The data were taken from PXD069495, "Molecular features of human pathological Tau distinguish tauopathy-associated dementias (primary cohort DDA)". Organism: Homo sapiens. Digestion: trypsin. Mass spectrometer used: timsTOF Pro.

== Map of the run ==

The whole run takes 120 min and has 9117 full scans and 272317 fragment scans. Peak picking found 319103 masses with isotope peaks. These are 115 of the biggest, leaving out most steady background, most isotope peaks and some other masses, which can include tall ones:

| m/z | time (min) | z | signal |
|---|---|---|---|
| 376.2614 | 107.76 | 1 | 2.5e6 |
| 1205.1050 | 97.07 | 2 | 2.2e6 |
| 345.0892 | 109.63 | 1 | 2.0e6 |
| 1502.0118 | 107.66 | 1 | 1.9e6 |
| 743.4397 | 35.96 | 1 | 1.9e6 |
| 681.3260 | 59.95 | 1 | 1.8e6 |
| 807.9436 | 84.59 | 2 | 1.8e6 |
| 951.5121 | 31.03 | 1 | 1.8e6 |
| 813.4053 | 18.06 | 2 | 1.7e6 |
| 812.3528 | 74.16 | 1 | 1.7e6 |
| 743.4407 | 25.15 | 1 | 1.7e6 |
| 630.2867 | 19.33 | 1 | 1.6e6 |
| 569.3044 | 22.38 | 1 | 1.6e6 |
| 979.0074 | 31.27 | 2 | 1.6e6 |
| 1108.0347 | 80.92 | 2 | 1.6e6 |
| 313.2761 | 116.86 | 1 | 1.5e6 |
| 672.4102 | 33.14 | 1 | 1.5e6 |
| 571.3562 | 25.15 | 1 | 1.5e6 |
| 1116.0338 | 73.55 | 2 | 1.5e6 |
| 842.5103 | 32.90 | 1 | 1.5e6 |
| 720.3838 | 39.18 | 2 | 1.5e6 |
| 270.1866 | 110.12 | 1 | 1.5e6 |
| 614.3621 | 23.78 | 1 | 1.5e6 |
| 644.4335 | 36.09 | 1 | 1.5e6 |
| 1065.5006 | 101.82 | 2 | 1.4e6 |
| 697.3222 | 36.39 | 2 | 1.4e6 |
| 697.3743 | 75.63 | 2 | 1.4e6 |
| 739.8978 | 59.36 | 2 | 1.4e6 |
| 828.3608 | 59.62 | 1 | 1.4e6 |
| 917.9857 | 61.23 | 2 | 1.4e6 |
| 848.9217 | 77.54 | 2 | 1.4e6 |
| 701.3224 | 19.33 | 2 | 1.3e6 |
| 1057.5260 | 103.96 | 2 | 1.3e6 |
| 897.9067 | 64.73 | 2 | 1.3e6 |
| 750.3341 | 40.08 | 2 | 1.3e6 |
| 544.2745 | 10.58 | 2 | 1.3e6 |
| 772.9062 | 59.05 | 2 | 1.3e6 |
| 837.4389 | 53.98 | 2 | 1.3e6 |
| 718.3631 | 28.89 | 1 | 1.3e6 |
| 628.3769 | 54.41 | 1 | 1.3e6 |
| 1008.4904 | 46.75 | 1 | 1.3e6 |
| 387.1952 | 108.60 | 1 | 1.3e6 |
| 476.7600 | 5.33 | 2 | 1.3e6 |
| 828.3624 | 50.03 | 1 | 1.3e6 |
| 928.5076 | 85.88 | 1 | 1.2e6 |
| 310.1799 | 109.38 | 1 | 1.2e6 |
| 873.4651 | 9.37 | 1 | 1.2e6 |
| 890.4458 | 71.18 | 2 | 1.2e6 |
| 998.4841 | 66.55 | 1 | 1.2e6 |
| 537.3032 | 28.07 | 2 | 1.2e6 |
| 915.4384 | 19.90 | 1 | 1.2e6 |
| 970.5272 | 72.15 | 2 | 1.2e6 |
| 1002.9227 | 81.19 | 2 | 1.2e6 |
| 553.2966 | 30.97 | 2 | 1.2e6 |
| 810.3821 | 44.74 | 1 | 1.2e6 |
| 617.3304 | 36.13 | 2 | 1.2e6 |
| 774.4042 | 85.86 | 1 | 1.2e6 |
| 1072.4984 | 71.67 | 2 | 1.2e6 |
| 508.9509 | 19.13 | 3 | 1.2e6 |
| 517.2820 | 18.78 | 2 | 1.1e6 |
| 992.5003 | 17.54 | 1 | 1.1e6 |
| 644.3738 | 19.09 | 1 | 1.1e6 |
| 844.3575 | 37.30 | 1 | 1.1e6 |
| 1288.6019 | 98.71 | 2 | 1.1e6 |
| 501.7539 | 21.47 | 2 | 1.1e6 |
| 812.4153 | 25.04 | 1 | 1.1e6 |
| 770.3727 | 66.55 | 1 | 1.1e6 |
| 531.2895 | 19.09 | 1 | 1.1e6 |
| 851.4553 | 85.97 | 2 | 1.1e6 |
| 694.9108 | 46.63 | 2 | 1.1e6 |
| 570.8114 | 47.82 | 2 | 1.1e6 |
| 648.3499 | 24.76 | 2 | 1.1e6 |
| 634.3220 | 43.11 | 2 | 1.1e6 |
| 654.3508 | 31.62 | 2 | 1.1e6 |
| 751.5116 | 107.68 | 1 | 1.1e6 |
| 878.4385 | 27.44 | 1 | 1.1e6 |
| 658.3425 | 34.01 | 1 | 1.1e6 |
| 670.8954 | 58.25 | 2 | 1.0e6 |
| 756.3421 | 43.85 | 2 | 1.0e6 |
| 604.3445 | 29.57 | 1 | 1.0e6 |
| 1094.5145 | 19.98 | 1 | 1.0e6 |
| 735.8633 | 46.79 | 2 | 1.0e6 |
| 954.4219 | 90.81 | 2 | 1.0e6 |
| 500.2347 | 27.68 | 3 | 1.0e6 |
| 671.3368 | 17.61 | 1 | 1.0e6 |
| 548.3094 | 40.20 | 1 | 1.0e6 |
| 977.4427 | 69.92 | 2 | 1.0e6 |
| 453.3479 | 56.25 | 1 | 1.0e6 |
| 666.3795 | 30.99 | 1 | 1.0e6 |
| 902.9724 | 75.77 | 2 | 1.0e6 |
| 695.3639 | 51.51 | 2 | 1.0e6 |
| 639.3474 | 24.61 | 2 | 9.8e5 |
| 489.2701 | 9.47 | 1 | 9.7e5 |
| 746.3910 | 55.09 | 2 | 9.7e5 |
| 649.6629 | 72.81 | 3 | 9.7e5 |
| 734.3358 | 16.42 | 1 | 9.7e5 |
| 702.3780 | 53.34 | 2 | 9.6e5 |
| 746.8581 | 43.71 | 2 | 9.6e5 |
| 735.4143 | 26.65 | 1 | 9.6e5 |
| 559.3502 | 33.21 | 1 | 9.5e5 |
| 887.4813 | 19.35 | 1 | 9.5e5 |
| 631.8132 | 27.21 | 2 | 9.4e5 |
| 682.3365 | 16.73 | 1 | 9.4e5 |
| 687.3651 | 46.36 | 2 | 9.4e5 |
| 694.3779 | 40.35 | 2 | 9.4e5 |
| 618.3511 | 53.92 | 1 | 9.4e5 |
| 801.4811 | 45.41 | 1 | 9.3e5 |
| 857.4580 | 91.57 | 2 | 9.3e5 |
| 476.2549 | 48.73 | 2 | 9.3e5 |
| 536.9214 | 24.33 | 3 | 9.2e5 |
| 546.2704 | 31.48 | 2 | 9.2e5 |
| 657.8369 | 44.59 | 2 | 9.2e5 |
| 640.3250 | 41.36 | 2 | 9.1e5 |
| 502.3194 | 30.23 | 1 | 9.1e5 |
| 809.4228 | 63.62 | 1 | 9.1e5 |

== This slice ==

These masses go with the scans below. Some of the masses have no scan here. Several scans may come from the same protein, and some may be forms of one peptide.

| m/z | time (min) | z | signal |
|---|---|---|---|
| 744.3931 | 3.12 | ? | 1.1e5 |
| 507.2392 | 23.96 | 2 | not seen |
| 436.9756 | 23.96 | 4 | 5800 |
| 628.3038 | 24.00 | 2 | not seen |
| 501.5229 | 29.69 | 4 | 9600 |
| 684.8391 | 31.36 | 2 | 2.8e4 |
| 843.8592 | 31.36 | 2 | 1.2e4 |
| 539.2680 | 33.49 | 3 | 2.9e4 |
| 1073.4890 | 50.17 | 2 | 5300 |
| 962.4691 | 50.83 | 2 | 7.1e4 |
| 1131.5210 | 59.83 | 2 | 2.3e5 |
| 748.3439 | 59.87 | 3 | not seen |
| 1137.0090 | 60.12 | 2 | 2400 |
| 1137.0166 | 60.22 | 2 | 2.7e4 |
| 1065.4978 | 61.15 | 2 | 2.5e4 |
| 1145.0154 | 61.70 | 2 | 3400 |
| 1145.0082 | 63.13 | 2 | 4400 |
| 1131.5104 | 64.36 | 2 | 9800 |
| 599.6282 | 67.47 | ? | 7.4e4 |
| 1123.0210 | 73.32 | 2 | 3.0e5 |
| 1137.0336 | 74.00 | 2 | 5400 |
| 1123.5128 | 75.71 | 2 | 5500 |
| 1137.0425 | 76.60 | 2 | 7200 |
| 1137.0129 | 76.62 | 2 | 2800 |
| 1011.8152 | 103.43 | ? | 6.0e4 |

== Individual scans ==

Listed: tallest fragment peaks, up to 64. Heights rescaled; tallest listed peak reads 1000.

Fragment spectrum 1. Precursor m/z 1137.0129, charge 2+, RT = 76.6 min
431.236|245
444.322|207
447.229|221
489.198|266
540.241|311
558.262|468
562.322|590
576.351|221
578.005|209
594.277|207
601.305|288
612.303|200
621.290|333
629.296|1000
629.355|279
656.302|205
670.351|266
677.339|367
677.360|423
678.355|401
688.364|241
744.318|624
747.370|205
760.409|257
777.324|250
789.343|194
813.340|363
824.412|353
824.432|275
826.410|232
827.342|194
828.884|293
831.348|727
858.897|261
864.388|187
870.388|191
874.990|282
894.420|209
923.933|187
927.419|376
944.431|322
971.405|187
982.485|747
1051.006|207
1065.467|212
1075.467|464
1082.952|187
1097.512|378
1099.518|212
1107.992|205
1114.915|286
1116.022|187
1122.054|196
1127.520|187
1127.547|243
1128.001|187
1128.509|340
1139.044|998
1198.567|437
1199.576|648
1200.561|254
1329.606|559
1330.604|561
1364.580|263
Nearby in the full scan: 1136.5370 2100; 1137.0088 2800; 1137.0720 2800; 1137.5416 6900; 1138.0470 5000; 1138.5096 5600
First choice: DLNSQADSLMTS(fo)SAFDTSQVK
Probability: 0.90
Fragment ions: 562.322 = y5; 677.339 = y6 +D; 824.412 = y7 +F; 982.485 = y9 +SA; 1097.512 = y10 +S(fo); 1198.567 = y11 +T; 1329.606 = y12 +M; 558.262 = b5; 629.296 = b6 +A; 744.318 = b7 +D; 831.348 = b8 +S; 944.431 = b9 +L; 1075.467 = b10 +M; 656.302 = y12-H2O++; 540.241 = b5-H2O; 813.340 = b8-H2O; 927.419 = b9-NH3; 1128.001 = p-H2O++; 1128.509 = p-NH3++; 1330.604 = y12 isotope

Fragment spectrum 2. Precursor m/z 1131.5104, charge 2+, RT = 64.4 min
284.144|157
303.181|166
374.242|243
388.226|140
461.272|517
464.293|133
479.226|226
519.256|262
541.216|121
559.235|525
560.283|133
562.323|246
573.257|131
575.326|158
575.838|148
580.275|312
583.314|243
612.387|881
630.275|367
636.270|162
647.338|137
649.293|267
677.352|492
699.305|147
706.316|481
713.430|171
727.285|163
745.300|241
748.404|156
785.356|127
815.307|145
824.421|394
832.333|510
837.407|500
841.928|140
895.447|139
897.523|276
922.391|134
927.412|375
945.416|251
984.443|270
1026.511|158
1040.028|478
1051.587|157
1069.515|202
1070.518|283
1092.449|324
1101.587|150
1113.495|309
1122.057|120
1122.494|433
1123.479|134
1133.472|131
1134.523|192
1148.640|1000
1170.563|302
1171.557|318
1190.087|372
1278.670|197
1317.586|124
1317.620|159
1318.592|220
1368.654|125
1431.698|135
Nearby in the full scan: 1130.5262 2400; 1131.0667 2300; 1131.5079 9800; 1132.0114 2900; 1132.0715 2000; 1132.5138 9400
Compared with scan 1, the neutral mass is about 11.01 Da lighter. The peaks in common include that scan's y5, y6 and y7.
First choice: DLN(deam)SQADSLM(ox)TSSAFDTSQVK
Probability: 0.70
Other candidates: DLNSQ(deam)ADSLM(ox)TSSAFDTSQVK (0.25)
Fragment ions (top candidate): 374.242 = y3 +QVK; 461.272 = y4 +S; 562.323 = y5 +T; 677.352 = y6 +D; 824.421 = y7 +F; 895.447 = y8 +A; 1069.515 = y10 +SS; 1170.563 = y11 +T; 1317.586 = y12 +M(ox); 559.235 = b5; 630.275 = b6 +A; 745.300 = b7 +D; 832.333 = b8 +S; 945.416 = b9 +L; 1092.449 = b10 +M(ox); 727.285 = b7-H2O; 815.307 = b8-NH3; 927.412 = b9-H2O; 1122.494 = p-H2O++; 1171.557 = y11 isotope

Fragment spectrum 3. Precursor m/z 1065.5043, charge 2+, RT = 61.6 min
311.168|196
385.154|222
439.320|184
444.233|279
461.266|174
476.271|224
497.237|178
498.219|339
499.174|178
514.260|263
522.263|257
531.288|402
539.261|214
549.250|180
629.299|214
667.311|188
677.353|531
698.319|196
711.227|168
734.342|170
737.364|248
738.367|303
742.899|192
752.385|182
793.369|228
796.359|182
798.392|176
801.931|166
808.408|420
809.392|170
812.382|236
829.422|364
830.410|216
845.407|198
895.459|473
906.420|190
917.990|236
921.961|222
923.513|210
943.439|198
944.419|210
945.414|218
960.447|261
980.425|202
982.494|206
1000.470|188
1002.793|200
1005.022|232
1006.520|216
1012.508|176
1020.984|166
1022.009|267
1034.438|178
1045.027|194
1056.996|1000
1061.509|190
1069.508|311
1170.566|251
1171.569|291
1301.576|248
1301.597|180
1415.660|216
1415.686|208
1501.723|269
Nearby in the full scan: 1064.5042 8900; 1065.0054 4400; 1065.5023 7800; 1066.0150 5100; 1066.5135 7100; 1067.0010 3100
First choice: LNSQADSLMTSSAFDTSQVK
Probability: 0.90
Fragment ions: 461.266 = y4; 677.353 = y6 +DT; 895.459 = y8 +AF; 982.494 = y9 +S; 1069.508 = y10 +S; 1170.566 = y11 +T; 1301.597 = y12 +M; 1501.723 = y14 +SL; 514.260 = b5; 629.299 = b6 +D; 960.447 = b9 +SLM; 1061.509 = b10 +T; 943.439 = y18-NH3++; 497.237 = b5-NH3; 698.319 = b7-H2O; 812.382 = b8-NH3; 1056.996 = p-NH3++; 1171.569 = y11 isotope

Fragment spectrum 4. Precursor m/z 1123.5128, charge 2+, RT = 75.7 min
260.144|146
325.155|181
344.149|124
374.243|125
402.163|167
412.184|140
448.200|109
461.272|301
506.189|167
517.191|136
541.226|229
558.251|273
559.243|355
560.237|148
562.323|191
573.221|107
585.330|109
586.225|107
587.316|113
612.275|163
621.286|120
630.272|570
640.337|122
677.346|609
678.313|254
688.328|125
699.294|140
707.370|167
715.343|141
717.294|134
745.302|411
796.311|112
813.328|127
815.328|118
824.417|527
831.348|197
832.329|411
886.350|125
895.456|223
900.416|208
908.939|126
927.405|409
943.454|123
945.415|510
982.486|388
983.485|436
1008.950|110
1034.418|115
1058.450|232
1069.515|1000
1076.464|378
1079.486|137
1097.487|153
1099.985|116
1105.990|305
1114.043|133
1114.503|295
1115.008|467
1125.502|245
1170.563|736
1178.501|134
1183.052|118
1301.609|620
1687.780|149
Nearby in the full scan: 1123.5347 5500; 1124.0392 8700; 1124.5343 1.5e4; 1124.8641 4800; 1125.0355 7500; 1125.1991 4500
Compared with scan 1, the neutral mass is about 27.00 Da lighter. Shared peaks include scan 1's y5, y6, y7 and y9.
First choice: DLN(deam)SQADSLMTSSAFDTSQVK
Probability: 0.60
Other candidates: DLNSQ(deam)ADSLMTSSAFDTSQVK (0.35)
Fragment ions (top candidate): 374.243 = y3 +QVK; 461.272 = y4 +S; 562.323 = y5 +T; 677.346 = y6 +D; 824.417 = y7 +F; 895.456 = y8 +A; 982.486 = y9 +S; 1069.515 = y10 +S; 1170.563 = y11 +T; 1301.609 = y12 +M; 1687.780 = y16; 344.149 = b3 +DLN(deam); 559.243 = b5 +SQ; 630.272 = b6 +A; 745.302 = b7 +D; 832.329 = b8 +S; 945.415 = b9 +L; 1076.464 = b10 +M; 541.226 = b5-H2O; 612.275 = b6-H2O; 927.405 = b9-H2O; 1058.450 = b10-H2O; 1114.503 = p-H2O++; 1115.008 = p-NH3++; 402.163 = internal N(deam)SQA; 983.485 = y9 isotope

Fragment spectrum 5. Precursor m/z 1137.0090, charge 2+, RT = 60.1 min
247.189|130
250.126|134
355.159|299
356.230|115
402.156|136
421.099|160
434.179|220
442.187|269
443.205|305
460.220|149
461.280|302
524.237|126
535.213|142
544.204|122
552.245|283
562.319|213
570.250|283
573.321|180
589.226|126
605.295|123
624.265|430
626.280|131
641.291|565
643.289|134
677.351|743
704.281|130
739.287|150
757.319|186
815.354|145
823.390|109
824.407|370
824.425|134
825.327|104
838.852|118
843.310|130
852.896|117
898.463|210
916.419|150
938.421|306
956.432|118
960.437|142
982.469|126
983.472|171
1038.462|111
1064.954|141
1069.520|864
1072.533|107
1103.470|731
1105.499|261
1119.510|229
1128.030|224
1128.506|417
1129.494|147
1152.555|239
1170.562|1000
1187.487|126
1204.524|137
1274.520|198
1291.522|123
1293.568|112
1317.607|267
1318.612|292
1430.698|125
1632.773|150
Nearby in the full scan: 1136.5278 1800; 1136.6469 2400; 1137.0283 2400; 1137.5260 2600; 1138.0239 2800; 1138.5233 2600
First choice: (fo)-DLNSQADSLMTSSAFDTSQVK
Probability: 0.20
Other candidates: DLNS(fo)QADSLMTSSAFDTSQVK (0.10); DLNSQADS(fo)LMTSSAFDTSQVK (0.05)
Fragment ions (top candidate): 461.280 = y4; 562.319 = y5 +T; 677.351 = y6 +D; 824.407 = y7 +F; 982.469 = y9 +SA; 1069.520 = y10 +S; 1170.562 = y11 +T; 1103.470 = b10; 1204.524 = b11 +T; 1291.522 = b12 +S; 356.230 = y3-H2O; 1152.555 = y11-H2O; 1187.487 = b11-NH3; 1274.520 = b12-NH3; 1128.030 = p-H2O++; 1128.506 = p-NH3++

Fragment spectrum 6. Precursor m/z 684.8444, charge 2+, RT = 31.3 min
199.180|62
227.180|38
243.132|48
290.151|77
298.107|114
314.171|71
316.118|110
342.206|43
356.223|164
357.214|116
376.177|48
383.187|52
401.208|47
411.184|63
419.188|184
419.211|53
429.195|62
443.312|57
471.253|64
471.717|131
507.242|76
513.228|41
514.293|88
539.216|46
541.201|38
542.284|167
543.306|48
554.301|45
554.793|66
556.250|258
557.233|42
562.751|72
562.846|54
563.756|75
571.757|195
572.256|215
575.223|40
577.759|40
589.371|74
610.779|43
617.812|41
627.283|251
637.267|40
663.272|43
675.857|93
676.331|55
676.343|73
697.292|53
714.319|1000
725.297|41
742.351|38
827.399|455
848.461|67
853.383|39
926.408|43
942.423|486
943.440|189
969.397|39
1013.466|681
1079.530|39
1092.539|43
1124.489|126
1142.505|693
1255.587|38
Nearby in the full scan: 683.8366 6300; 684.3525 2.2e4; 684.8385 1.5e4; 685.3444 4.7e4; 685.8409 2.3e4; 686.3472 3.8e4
First choice: LLEADISAHEDR
Probability: 0.99
Fragment ions: 290.151 = y2 +DR; 419.188 = y3 +E; 556.250 = y4 +H; 627.283 = y5 +A; 714.319 = y6 +S; 827.399 = y7 +I; 942.423 = y8 +D; 471.717 = y8++; 1013.466 = y9 +A; 507.242 = y9++; 1142.505 = y10 +E; 571.757 = y10++; 1255.587 = y11 +L; 356.223 = b3 +LLE; 542.284 = b5 +AD; 1079.530 = b10; 539.216 = y4-NH3; 697.292 = y6-NH3; 1124.489 = y10-H2O; 562.751 = y10-H2O++; 199.180 = a2; 676.331 = p-NH3++; 243.132 = internal LE; 314.171 = internal LEA; 429.195 = internal LEAD; 572.256 = y10++ isotope

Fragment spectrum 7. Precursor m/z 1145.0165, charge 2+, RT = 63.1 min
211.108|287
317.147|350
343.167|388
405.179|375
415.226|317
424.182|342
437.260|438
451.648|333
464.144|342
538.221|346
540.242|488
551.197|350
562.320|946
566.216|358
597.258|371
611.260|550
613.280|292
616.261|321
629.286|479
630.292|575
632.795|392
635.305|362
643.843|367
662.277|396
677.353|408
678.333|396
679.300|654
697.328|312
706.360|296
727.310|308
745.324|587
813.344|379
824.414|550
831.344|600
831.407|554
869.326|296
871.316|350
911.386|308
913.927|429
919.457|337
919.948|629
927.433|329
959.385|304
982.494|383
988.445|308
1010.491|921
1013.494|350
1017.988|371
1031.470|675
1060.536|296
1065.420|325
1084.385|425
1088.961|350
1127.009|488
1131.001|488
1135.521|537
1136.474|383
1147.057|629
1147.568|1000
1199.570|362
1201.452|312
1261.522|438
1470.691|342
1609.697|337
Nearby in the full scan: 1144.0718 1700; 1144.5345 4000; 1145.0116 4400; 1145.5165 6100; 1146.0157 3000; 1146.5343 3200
First choice: DLNSQADSLM(ox)TS(fo)SAFDTSQVK
Probability: 0.15
Other candidates: DLNSQADSLM(ox)TSS(fo)AFDTSQVK (0.15); DLNSQADSLM(ox)T(fo)SSAFDTSQVK (0.05)
Fragment ions (top candidate): 562.320 = y5; 677.353 = y6 +D; 824.414 = y7 +F; 982.494 = y9 +SA; 343.167 = b3 +DLN; 629.286 = b6 +SQA; 831.344 = b8 +DS; 211.108 = b2-H2O; 540.242 = b5-H2O; 813.344 = b8-H2O

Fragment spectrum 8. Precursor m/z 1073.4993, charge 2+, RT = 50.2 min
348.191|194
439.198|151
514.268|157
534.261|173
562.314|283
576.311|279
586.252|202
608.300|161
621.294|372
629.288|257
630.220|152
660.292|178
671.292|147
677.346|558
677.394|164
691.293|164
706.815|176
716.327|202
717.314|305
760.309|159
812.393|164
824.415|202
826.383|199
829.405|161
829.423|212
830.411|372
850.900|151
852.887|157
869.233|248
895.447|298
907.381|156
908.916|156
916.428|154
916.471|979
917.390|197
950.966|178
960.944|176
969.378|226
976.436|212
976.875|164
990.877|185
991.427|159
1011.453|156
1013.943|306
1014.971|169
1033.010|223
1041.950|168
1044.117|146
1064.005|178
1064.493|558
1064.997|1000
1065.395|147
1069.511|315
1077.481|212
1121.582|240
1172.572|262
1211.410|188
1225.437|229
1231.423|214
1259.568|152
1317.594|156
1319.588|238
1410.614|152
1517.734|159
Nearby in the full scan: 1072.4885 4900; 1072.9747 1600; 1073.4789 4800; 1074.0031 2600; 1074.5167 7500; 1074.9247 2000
Compared with scan 3, the neutral mass is about 15.99 Da heavier. The peaks in common include that scan's b5, b6, y6, y8 and y10. Shifted by that mass: that scan's b9 to 976.436, b10 to 1077.481, y12 to 1317.594, y14 to 1517.734.
First choice: LNSQADSLM(ox)TSSAFDTSQVK
Probability: 0.99
Fragment ions: 562.314 = y5; 677.346 = y6 +D; 824.415 = y7 +F; 895.447 = y8 +A; 1069.511 = y10 +SS; 1317.594 = y12 +M(ox)T; 1517.734 = y14 +SL; 916.428 = y17++ +QAD; 514.268 = b5; 629.288 = b6 +D; 716.327 = b7 +S; 829.405 = b8 +L; 976.436 = b9 +M(ox); 1077.481 = b10 +T; 812.393 = b8-NH3; 1064.493 = p-H2O++; 1064.997 = p-NH3++

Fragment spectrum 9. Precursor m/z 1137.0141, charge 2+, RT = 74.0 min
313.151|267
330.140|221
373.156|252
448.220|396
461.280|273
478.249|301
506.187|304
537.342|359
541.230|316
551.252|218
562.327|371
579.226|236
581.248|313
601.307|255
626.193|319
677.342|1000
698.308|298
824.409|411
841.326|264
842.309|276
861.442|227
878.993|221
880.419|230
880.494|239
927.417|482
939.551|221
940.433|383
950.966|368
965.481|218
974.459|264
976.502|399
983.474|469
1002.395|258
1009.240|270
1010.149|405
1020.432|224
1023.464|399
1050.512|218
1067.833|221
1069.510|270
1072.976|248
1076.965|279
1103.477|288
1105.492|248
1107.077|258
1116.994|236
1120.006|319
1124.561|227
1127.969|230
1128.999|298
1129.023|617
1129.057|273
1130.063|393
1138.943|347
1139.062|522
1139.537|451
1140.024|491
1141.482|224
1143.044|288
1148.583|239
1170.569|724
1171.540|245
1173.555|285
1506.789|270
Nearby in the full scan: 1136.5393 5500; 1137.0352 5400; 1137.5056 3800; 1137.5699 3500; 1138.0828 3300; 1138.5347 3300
First choice: DLNSQADS(fo)LMTSSAFDTSQVK
Probability: 0.30
Fragment ions: 461.280 = y4; 562.327 = y5 +T; 677.342 = y6 +D; 824.409 = y7 +F; 1069.510 = y10 +SSA; 1170.569 = y11 +T; 1103.477 = b10; 541.230 = b5-NH3; 841.326 = b8-H2O; 842.309 = b8-NH3; 330.140 = internal NSQ

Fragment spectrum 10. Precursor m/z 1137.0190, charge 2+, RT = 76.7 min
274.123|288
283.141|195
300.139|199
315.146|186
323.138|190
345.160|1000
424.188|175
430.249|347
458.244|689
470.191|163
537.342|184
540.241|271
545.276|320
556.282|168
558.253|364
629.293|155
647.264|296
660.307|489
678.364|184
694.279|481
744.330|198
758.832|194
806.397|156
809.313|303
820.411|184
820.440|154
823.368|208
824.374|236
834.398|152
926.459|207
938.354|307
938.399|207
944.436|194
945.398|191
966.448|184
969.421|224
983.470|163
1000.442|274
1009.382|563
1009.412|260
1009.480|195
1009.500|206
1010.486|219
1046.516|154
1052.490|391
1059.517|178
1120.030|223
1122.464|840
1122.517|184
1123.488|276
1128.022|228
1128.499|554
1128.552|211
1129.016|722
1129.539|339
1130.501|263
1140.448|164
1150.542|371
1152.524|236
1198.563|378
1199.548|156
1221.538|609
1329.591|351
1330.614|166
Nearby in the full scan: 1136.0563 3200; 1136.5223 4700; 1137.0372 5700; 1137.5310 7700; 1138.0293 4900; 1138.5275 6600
First choice: DLNSQADSLMTSSAFDTSQVK(fo)
Probability: 0.35
Fragment ions: 1010.486 = y9; 1198.563 = y11 +TS; 1329.591 = y12 +M; 558.253 = b5; 629.293 = b6 +A; 944.436 = b9 +DSL; 834.398 = y7-H2O; 540.241 = b5-H2O; 1128.022 = p-H2O++; 1128.499 = p-NH3++

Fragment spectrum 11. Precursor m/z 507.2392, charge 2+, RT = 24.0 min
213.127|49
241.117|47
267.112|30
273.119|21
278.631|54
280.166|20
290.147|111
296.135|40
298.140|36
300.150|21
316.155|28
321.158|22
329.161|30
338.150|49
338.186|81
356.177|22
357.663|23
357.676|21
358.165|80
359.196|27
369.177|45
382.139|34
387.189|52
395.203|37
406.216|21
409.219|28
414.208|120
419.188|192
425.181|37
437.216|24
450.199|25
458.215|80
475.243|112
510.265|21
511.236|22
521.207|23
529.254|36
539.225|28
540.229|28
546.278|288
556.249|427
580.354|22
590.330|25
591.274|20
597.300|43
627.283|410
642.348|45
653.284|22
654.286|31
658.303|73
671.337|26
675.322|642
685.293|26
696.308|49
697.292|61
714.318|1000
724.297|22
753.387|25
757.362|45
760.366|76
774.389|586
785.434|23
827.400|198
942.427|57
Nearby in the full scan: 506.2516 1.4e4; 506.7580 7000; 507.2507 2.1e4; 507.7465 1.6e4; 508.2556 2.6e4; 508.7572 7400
Relative to scan 6, the neutral mass is about 355.21 Da lighter. Recurring here: that scan's y2, y3, y4, y5, y6, y7 and y8.
First choice: ADISAHEDR
Probability: 0.99
Fragment ions: 290.147 = y2 +DR; 419.188 = y3 +E; 556.249 = y4 +H; 278.631 = y4++; 627.283 = y5 +A; 714.318 = y6 +S; 357.663 = y6++; 827.400 = y7 +I; 414.208 = y7++; 942.427 = y8 +D; 300.150 = b3 +ADI; 387.189 = b4 +S; 298.140 = b6++ +AH; 273.119 = y2-NH3; 539.225 = y4-NH3; 696.308 = y6-H2O; 697.292 = y6-NH3; 369.177 = b4-H2O; 359.196 = a4; 296.135 = internal SAH; 382.139 = internal HED; 409.219 = internal ISAH; 425.181 = internal SAHE

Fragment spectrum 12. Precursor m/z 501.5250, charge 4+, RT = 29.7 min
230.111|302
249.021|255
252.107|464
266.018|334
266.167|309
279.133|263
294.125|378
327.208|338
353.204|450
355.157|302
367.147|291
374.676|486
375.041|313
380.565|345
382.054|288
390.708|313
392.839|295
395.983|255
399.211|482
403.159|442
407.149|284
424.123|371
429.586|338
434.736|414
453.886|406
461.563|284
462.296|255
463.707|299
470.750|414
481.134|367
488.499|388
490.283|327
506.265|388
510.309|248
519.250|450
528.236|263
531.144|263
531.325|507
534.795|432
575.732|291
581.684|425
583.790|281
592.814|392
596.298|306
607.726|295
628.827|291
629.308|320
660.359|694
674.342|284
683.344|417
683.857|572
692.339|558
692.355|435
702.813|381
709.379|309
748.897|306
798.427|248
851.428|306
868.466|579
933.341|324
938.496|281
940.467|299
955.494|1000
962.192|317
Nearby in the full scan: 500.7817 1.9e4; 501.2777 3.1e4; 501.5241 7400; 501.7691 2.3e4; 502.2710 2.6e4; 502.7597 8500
First choice: KHQLLEADISAHEDRLK
Probability: 0.99
Fragment ions: 531.325 = y4; 266.167 = y4++; 660.359 = y5 +E; 399.211 = y6++ +H; 868.466 = y7 +A; 434.736 = y7++; 955.494 = y8 +S; 534.795 = y9++ +I; 692.339 = y12++ +EAD; 748.897 = y13++ +L; 390.708 = y6-NH3++; 851.428 = y7-NH3; 583.790 = y10-NH3++; 683.344 = y12-H2O++; 490.283 = b4-NH3

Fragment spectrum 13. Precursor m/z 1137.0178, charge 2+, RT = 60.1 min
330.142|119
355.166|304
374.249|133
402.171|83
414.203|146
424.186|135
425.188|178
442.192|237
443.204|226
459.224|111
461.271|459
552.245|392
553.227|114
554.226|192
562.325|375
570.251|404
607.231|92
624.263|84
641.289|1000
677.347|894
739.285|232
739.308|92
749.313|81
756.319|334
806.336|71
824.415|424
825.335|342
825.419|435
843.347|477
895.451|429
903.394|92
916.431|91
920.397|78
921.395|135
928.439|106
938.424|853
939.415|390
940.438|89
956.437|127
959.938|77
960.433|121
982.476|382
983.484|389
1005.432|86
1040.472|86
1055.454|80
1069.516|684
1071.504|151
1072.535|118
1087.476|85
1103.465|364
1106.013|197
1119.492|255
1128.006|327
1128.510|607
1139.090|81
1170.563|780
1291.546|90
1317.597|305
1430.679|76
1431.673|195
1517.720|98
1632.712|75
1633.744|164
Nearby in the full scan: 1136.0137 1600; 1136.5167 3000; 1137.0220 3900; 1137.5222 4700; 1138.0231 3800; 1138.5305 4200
First choice: DLNSQADS(fo)LMTSSAFDTSQVK
Probability: 0.10
Other candidates: DLNS(fo)QADSLMTSSAFDTSQVK (0.05); (fo)-DLNSQADSLMTSSAFDTSQVK (0.05)
Fragment ions (top candidate): 461.271 = y4; 562.325 = y5 +T; 677.347 = y6 +D; 824.415 = y7 +F; 895.451 = y8 +A; 982.476 = y9 +S; 1069.516 = y10 +S; 1170.563 = y11 +T; 1103.465 = b10; 1291.546 = b12 +TS; 1128.006 = p-H2O++; 1128.510 = p-NH3++; 330.142 = internal NSQ; 825.419 = y7 isotope; 983.484 = y9 isotope

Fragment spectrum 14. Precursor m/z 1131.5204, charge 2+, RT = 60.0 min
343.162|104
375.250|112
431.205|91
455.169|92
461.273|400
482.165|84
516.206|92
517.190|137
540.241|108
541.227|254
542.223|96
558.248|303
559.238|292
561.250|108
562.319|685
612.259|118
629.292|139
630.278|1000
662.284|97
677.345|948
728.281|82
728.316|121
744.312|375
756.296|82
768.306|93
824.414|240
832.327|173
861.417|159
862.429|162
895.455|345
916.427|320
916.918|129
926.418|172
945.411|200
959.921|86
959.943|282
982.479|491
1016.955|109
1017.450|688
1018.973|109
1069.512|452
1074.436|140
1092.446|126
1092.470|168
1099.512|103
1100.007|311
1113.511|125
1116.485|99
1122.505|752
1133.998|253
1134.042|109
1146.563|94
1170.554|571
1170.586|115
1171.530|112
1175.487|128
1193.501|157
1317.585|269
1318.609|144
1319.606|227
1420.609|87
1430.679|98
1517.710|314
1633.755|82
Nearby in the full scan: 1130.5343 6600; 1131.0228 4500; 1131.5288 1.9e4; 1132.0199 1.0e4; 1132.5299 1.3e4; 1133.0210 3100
First choice: DLNSQADSLM(ox)TSSAFDTSQVK isolated at M+1
Probability: 0.40
Other candidates: DLNSQ(deam)ADSLM(ox)TSSAFDTSQVK (0.20); DLN(deam)SQADSLM(ox)TSSAFDTSQVK (0.20)
Fragment ions (top candidate): 461.273 = y4; 562.319 = y5 +T; 677.345 = y6 +D; 824.414 = y7 +F; 895.455 = y8 +A; 982.479 = y9 +S; 1069.512 = y10 +S; 1170.554 = y11 +T; 1317.585 = y12 +M(ox); 1430.679 = y13 +L; 1517.710 = y14 +S; 916.427 = y17++ +QAD; 959.943 = y18++ +S; 1016.955 = y19++ +N; 343.162 = b3 +DLN; 558.248 = b5 +SQ; 629.292 = b6 +A; 744.312 = b7 +D; 540.241 = b5-H2O; 541.227 = b5-NH3; 612.259 = b6-NH3; 926.418 = b9-H2O; 1074.436 = b10-NH3; 1175.487 = b11-NH3; 1420.609 = b14-NH3; 1122.505 = p-NH3++; 1017.450 = y19++ isotope

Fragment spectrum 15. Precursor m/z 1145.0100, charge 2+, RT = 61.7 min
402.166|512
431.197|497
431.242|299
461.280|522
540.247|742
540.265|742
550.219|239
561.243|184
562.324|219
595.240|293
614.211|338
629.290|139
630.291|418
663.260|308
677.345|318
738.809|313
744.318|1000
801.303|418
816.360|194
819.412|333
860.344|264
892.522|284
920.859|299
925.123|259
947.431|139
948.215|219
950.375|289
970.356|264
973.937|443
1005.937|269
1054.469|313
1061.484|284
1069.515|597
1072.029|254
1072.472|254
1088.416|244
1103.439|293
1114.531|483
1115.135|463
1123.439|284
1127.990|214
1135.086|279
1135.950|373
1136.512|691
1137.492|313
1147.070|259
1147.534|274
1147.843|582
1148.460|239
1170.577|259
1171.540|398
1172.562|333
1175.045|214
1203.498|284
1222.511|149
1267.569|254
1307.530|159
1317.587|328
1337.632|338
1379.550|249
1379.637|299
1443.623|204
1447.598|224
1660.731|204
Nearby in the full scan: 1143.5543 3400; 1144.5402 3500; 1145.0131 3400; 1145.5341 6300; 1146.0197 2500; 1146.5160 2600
Relative to scan 1, this peptide measures about 15.99 Da heavier. The peaks in common include scan 1's b6, b7, y5 and y6.
First choice: DLNSQADS(fo)LM(ox)TSSAFDTSQVK
Probability: 0.85
Fragment ions: 461.280 = y4; 562.324 = y5 +T; 677.345 = y6 +D; 1069.515 = y10; 1170.577 = y11 +T; 1317.587 = y12 +M(ox); 1660.731 = y15 +DS(fo)L; 973.937 = y18++ +SQA; 629.290 = b6; 744.318 = b7 +D; 1307.530 = b12; 540.247 = b5-H2O; 1203.498 = b11-NH3; 1447.598 = b14-H2O; 1136.512 = p-NH3++

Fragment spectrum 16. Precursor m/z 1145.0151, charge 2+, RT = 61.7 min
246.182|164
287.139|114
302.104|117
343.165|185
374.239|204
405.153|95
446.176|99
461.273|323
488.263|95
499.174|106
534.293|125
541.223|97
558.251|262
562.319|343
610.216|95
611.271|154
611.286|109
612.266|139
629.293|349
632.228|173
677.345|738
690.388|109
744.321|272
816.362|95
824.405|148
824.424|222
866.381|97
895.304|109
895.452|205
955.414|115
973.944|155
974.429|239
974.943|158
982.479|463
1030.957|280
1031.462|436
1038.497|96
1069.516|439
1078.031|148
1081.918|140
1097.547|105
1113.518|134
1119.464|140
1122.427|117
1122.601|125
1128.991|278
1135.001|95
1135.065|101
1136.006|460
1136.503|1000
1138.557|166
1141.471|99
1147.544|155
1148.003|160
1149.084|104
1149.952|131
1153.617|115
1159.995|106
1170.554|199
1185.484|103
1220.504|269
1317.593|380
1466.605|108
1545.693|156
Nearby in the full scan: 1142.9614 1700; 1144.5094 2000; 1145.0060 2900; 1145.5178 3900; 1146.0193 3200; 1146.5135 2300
Same precursor as scan 15 and at about the same time. Recurring here: scan 15's b7, y4, y5, y6, y10, y11, y12 and y18++.
First choice: DLNSQADS(fo)LM(ox)TSSAFDTSQVK
Probability: 0.90
Fragment ions: 246.182 = y2 +VK; 374.239 = y3 +Q; 461.273 = y4 +S; 562.319 = y5 +T; 677.345 = y6 +D; 824.424 = y7 +F; 895.452 = y8 +A; 982.479 = y9 +S; 1069.516 = y10 +S; 1170.554 = y11 +T; 1317.593 = y12 +M(ox); 1545.693 = y14 +S(fo)L; 866.381 = y16++ +AD; 973.944 = y18++ +SQ; 1030.957 = y19++ +N; 343.165 = b3 +DLN; 558.251 = b5 +SQ; 629.293 = b6 +A; 744.321 = b7 +D; 1119.464 = b10 +S(fo)LM(ox); 1220.504 = b11 +T; 541.223 = b5-NH3; 611.271 = b6-H2O; 612.266 = b6-NH3; 955.414 = b9-NH3; 1136.006 = p-H2O++; 1136.503 = p-NH3++; 1031.462 = y19++ isotope

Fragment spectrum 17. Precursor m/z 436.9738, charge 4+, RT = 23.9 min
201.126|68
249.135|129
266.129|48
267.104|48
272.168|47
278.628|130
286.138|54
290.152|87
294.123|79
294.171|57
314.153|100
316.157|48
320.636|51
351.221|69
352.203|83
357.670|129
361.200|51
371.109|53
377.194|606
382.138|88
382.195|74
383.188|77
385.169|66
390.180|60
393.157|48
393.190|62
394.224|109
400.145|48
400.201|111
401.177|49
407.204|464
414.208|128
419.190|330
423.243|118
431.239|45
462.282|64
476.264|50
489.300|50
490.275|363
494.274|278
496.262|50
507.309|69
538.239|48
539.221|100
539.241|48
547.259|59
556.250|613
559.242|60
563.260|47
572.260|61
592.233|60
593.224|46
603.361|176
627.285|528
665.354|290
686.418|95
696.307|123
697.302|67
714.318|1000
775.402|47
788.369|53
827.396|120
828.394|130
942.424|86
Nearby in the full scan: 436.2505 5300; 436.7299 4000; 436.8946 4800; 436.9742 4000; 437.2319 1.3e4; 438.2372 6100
First choice: no reliable match

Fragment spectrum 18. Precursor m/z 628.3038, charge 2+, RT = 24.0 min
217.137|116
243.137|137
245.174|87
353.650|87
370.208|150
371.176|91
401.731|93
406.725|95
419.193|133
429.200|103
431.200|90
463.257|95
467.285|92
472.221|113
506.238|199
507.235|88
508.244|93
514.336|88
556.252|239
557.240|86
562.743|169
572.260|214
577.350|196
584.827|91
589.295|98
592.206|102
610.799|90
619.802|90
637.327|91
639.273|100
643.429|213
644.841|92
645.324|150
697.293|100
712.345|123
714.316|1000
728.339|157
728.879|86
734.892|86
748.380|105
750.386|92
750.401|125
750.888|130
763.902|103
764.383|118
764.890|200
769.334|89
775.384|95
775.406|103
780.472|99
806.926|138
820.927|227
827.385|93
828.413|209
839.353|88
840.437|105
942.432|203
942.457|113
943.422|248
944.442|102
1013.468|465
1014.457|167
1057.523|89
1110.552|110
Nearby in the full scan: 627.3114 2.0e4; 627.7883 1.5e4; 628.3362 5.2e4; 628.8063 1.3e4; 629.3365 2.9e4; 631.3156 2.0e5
Compared with scan 6, the neutral mass is about 113.08 Da lighter. Shared peaks include that scan's y3, y4, y6, y7, y8, y9 and y9++. Shifted by that mass: that scan's b3 to 243.137 (b2 here), b5 to 429.200 (b4 here).
First choice: LEADISAHEDR
Probability: 0.99
Fragment ions: 419.193 = y3 +EDR; 556.252 = y4 +H; 714.316 = y6 +SA; 827.385 = y7 +I; 942.432 = y8 +D; 1013.468 = y9 +A; 507.235 = y9++; 243.137 = b2 +LE; 429.200 = b4 +AD; 697.293 = y6-NH3; 562.743 = y10-H2O++

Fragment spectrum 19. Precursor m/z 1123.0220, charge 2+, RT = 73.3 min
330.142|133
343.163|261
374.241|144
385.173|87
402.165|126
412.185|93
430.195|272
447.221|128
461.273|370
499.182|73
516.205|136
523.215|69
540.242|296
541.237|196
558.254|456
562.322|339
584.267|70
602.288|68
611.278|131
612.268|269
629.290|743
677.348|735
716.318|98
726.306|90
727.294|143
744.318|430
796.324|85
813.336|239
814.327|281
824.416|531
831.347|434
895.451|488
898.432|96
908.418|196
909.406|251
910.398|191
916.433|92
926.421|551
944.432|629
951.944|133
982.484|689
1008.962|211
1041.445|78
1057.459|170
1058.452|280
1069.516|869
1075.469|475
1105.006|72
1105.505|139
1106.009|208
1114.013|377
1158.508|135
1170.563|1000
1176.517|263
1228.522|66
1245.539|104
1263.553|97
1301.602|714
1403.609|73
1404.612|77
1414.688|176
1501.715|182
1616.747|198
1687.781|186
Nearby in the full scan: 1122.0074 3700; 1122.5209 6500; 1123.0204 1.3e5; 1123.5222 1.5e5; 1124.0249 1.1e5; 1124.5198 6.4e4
Relative to scan 1, the neutral mass is about 27.98 Da lighter. Shared peaks include scan 1's b7, b8, b9, b10, y5, y6, y7 and y9. Moved by the same mass: that scan's y10 to 1069.516, y11 to 1170.563, y12 to 1301.602.
First choice: DLNSQADSLMTSSAFDTSQVK
Probability: 0.99
Fragment ions: 374.241 = y3 +QVK; 461.273 = y4 +S; 562.322 = y5 +T; 677.348 = y6 +D; 824.416 = y7 +F; 895.451 = y8 +A; 982.484 = y9 +S; 1069.516 = y10 +S; 1170.563 = y11 +T; 1301.602 = y12 +M; 1414.688 = y13 +L; 1501.715 = y14 +S; 1616.747 = y15 +D; 1687.781 = y16 +A; 908.418 = y17++ +Q; 951.944 = y18++ +S; 1008.962 = y19++ +N; 343.163 = b3 +DLN; 430.195 = b4 +S; 558.254 = b5 +Q; 629.290 = b6 +A; 744.318 = b7 +D; 831.347 = b8 +S; 944.432 = b9 +L; 1075.469 = b10 +M; 1176.517 = b11 +T; 1263.553 = b12 +S; 412.185 = b4-H2O; 540.242 = b5-H2O; 611.278 = b6-H2O; 612.268 = b6-NH3; 726.306 = b7-H2O; 727.294 = b7-NH3; 813.336 = b8-H2O; 814.327 = b8-NH3; 926.421 = b9-H2O; 1057.459 = b10-H2O; 1058.452 = b10-NH3; 1158.508 = b11-H2O; 1245.539 = b12-H2O; 1403.609 = b14-H2O; 716.318 = a7; 916.433 = a9; 1114.013 = p-H2O++; 330.142 = internal NSQ; 402.165 = internal SQAD; 1404.612 = b14-H2O isotope

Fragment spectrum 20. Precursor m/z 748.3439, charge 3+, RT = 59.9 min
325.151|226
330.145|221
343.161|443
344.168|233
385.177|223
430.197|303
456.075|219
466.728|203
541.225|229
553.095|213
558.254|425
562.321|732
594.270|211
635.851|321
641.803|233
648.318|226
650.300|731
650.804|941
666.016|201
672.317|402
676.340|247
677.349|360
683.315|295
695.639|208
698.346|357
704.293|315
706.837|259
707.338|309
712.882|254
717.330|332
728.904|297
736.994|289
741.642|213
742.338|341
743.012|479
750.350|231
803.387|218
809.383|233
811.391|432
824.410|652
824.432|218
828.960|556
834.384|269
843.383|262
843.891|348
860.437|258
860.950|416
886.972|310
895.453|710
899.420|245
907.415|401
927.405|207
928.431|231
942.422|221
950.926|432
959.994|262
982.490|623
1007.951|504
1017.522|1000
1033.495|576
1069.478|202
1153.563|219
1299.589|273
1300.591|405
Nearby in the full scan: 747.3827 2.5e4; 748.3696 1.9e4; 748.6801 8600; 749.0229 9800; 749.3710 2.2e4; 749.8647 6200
Relative to scan 19, the neutral mass is about 2.02 Da lighter. Recurring here: that scan's b3, b4, b5, y5, y6, y7, y8 and y9. Moved by the same mass, divided by the ion's charge: scan 19's y12 to 1299.589, y17++ to 907.415, y18++ to 950.926, y19++ to 1007.951.
First choice: DLNSQADSLM(ox)TS(-h2o)SAFDTSQVK
Probability: 0.55
Other candidates: DLNSQADSLM(ox)T(-h2o)SSAFDTSQVK (0.35)
Fragment ions (top candidate): 562.321 = y5; 677.349 = y6 +D; 824.410 = y7 +F; 895.453 = y8 +A; 982.490 = y9 +S; 1299.589 = y12 +M(ox)TS(-h2o); 650.300 = y12++; 706.837 = y13++ +L; 750.350 = y14++ +S; 843.383 = y16++ +AD; 907.415 = y17++ +Q; 950.926 = y18++ +S; 1007.951 = y19++ +N; 343.161 = b3 +DLN; 430.197 = b4 +S; 558.254 = b5 +Q; 1033.495 = y10-H2O; 811.391 = y16-CH4SO++; 834.384 = y16-H2O++; 942.422 = y18-NH3++; 325.151 = b3-H2O; 541.225 = b5-NH3; 927.405 = b9-NH3; 742.338 = p-H2O+++; 650.804 = y12++ isotope; 707.338 = y13++ isotope; 843.891 = y16++ isotope; 1300.591 = y12 isotope

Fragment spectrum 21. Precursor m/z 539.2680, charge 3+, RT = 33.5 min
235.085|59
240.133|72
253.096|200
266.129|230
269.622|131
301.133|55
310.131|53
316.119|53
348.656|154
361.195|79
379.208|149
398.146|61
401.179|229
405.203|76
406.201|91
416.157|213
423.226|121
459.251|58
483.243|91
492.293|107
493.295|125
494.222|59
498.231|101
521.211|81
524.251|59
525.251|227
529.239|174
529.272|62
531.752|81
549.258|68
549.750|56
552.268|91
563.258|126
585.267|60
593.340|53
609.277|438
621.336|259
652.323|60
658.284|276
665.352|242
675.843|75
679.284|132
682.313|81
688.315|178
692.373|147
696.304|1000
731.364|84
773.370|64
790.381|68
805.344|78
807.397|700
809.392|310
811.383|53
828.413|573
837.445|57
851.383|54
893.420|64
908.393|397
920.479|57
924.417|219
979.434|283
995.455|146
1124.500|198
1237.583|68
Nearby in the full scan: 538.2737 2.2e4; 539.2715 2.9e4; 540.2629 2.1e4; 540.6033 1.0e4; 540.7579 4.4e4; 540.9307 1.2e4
First choice: HQLLEADISAHED(-h2o)R
Probability: 0.50
Other candidates: HQLLEADISAHE(-h2o)DR (0.40)
Fragment ions (top candidate): 401.179 = y3 +ED(-h2o)R; 269.622 = y4++ +H; 609.277 = y5 +A; 696.304 = y6 +S; 348.656 = y6++; 809.392 = y7 +I; 405.203 = y7++; 924.417 = y8 +D; 995.455 = y9 +A; 498.231 = y9++; 1124.500 = y10 +E; 1237.583 = y11 +L; 675.843 = y12++ +L; 266.129 = b2 +HQ; 379.208 = b3 +L; 492.293 = b4 +L; 621.336 = b5 +E; 692.373 = b6 +A; 807.397 = b7 +D; 920.479 = b8 +I; 521.211 = y4-NH3; 679.284 = y6-NH3; 361.195 = b3-H2O; 790.381 = b7-NH3; 593.340 = a5

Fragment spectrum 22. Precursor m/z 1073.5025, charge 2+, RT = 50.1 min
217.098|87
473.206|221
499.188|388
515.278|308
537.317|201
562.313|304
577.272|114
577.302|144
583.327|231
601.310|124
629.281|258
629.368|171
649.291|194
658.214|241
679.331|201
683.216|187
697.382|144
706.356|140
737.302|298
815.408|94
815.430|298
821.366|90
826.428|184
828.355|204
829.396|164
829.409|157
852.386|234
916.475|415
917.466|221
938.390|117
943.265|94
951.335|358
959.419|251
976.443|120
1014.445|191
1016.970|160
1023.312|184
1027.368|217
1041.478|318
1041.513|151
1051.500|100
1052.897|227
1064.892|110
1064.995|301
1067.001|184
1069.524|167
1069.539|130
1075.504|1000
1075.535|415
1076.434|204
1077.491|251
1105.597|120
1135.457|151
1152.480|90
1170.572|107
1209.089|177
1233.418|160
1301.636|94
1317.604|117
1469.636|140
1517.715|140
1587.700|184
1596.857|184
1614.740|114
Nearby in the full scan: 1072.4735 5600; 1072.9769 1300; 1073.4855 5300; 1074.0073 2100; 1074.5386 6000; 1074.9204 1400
Same precursor as scan 8 and at about the same time. The peaks in common include scan 8's b6, b8, b9, b10, y5, y10, y12 and y14.
First choice: LNSQADSLM(ox)TSSAFDTSQVK
Probability: 0.75
Fragment ions: 562.313 = y5; 1069.524 = y10; 1170.572 = y11 +T; 1317.604 = y12 +M(ox); 1517.715 = y14 +SL; 852.386 = y16++ +AD; 1016.970 = y19++ +NSQ; 629.281 = b6; 829.409 = b8 +SL; 976.443 = b9 +M(ox); 1077.491 = b10 +T; 1469.636 = b14; 1051.500 = y10-H2O; 577.272 = y11-NH3++; 1614.740 = y15-H2O; 959.419 = b9-NH3; 1064.995 = p-NH3++

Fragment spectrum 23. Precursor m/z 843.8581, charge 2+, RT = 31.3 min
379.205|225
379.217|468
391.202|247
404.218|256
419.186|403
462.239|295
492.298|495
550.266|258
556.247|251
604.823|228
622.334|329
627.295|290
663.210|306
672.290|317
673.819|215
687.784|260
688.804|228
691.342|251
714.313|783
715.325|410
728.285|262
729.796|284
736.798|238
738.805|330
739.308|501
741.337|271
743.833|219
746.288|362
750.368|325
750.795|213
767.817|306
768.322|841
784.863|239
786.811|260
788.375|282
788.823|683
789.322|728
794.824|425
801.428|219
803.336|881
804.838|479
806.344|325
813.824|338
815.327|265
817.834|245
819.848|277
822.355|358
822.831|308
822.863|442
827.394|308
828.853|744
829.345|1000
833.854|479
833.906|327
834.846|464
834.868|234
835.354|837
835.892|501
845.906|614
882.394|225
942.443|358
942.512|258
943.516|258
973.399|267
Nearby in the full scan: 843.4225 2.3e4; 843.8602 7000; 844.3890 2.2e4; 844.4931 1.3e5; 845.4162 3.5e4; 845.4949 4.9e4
Against scan 6, the neutral mass is about 318.03 Da heavier. The two peak together, so the shorter may have broken off the longer in the ion source. Shared peaks include scan 6's y3, y4, y5, y6, y7 and y8.
First choice: HQLLEADISAHEDR and an iron(III) ion in place of three protons (+52.911 Da), position not fixed by the fragments
Probability: 0.90
Fragment ions: 419.186 = y3 +EDR; 556.247 = y4 +H; 627.295 = y5 +A; 714.313 = y6 +S; 827.394 = y7 +I; 942.443 = y8 +D; 379.205 = b3 +HQL; 492.298 = b4 +L; 973.399 = b8; 834.846 = p-H2O++; 835.354 = p-NH3++

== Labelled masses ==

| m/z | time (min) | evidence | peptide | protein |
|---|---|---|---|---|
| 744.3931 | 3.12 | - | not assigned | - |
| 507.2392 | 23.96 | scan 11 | ADISAHEDR | SPTAN1 |
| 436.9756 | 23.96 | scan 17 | not assigned | - |
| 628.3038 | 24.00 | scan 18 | LEADISAHEDR | SPTAN1 |
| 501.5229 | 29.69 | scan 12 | KHQLLEADISAHEDRLK | SPTAN1 |
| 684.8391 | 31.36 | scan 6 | LLEADISAHEDR | SPTAN1 |
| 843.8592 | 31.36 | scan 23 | HQLLEADISAHEDR with an iron(III) ion in place of three protons (+52.911 Da); the site is not settled | SPTAN1 |
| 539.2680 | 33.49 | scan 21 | HQLLEADISAHED(-h2o)R (site uncertain) | SPTAN1 |
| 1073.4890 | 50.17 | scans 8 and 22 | LNSQADSLM(ox)TSSAFDTSQVK | SPTAN1 |
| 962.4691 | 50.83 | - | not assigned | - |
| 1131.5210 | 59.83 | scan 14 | DLNSQADSLM(ox)TSSAFDTSQVK isolated at M+1 (only a guess) | SPTAN1, if the peptide is right |
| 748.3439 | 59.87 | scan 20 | DLNSQADSLM(ox)TS(-h2o)SAFDTSQVK (site uncertain) | SPTAN1 |
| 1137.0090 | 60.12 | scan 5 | (fo)-DLNSQADSLMTSSAFDTSQVK (only a guess) | SPTAN1, if the peptide is right |
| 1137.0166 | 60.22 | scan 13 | DLNSQADS(fo)LMTSSAFDTSQVK (only a guess) | SPTAN1, if the peptide is right |
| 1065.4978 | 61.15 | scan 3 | LNSQADSLMTSSAFDTSQVK | SPTAN1 |
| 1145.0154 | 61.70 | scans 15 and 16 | DLNSQADS(fo)LM(ox)TSSAFDTSQVK | SPTAN1 |
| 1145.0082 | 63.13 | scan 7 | DLNSQADSLM(ox)TS(fo)SAFDTSQVK (only a guess) | SPTAN1, if the peptide is right |
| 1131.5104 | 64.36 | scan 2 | DLN(deam)SQADSLM(ox)TSSAFDTSQVK (site uncertain) | SPTAN1 |
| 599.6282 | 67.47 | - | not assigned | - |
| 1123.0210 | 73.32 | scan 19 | DLNSQADSLMTSSAFDTSQVK | SPTAN1 |
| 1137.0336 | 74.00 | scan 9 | DLNSQADS(fo)LMTSSAFDTSQVK (only a guess) | SPTAN1, if the peptide is right |
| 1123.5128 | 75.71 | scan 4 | DLN(deam)SQADSLMTSSAFDTSQVK (site uncertain) | SPTAN1 |
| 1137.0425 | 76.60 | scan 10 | DLNSQADSLMTSSAFDTSQVK(fo) (only a guess) | SPTAN1, if the peptide is right |
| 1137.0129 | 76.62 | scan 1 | DLNSQADSLMTS(fo)SAFDTSQVK | SPTAN1 |
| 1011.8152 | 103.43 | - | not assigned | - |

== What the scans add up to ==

- Scans 1, 2, 3, 4, 6, 8, 11, 12, 15, 16, 18, 19, 20, 21 and 23: 7 peptides of Spectrin alpha chain, non-erythrocytic 1 (SPTAN1, Q13813). These scans cover residues 1699-1736 of its 2472 residues. Scans 5, 7, 9, 10, 13, 14 and 22 may belong here too.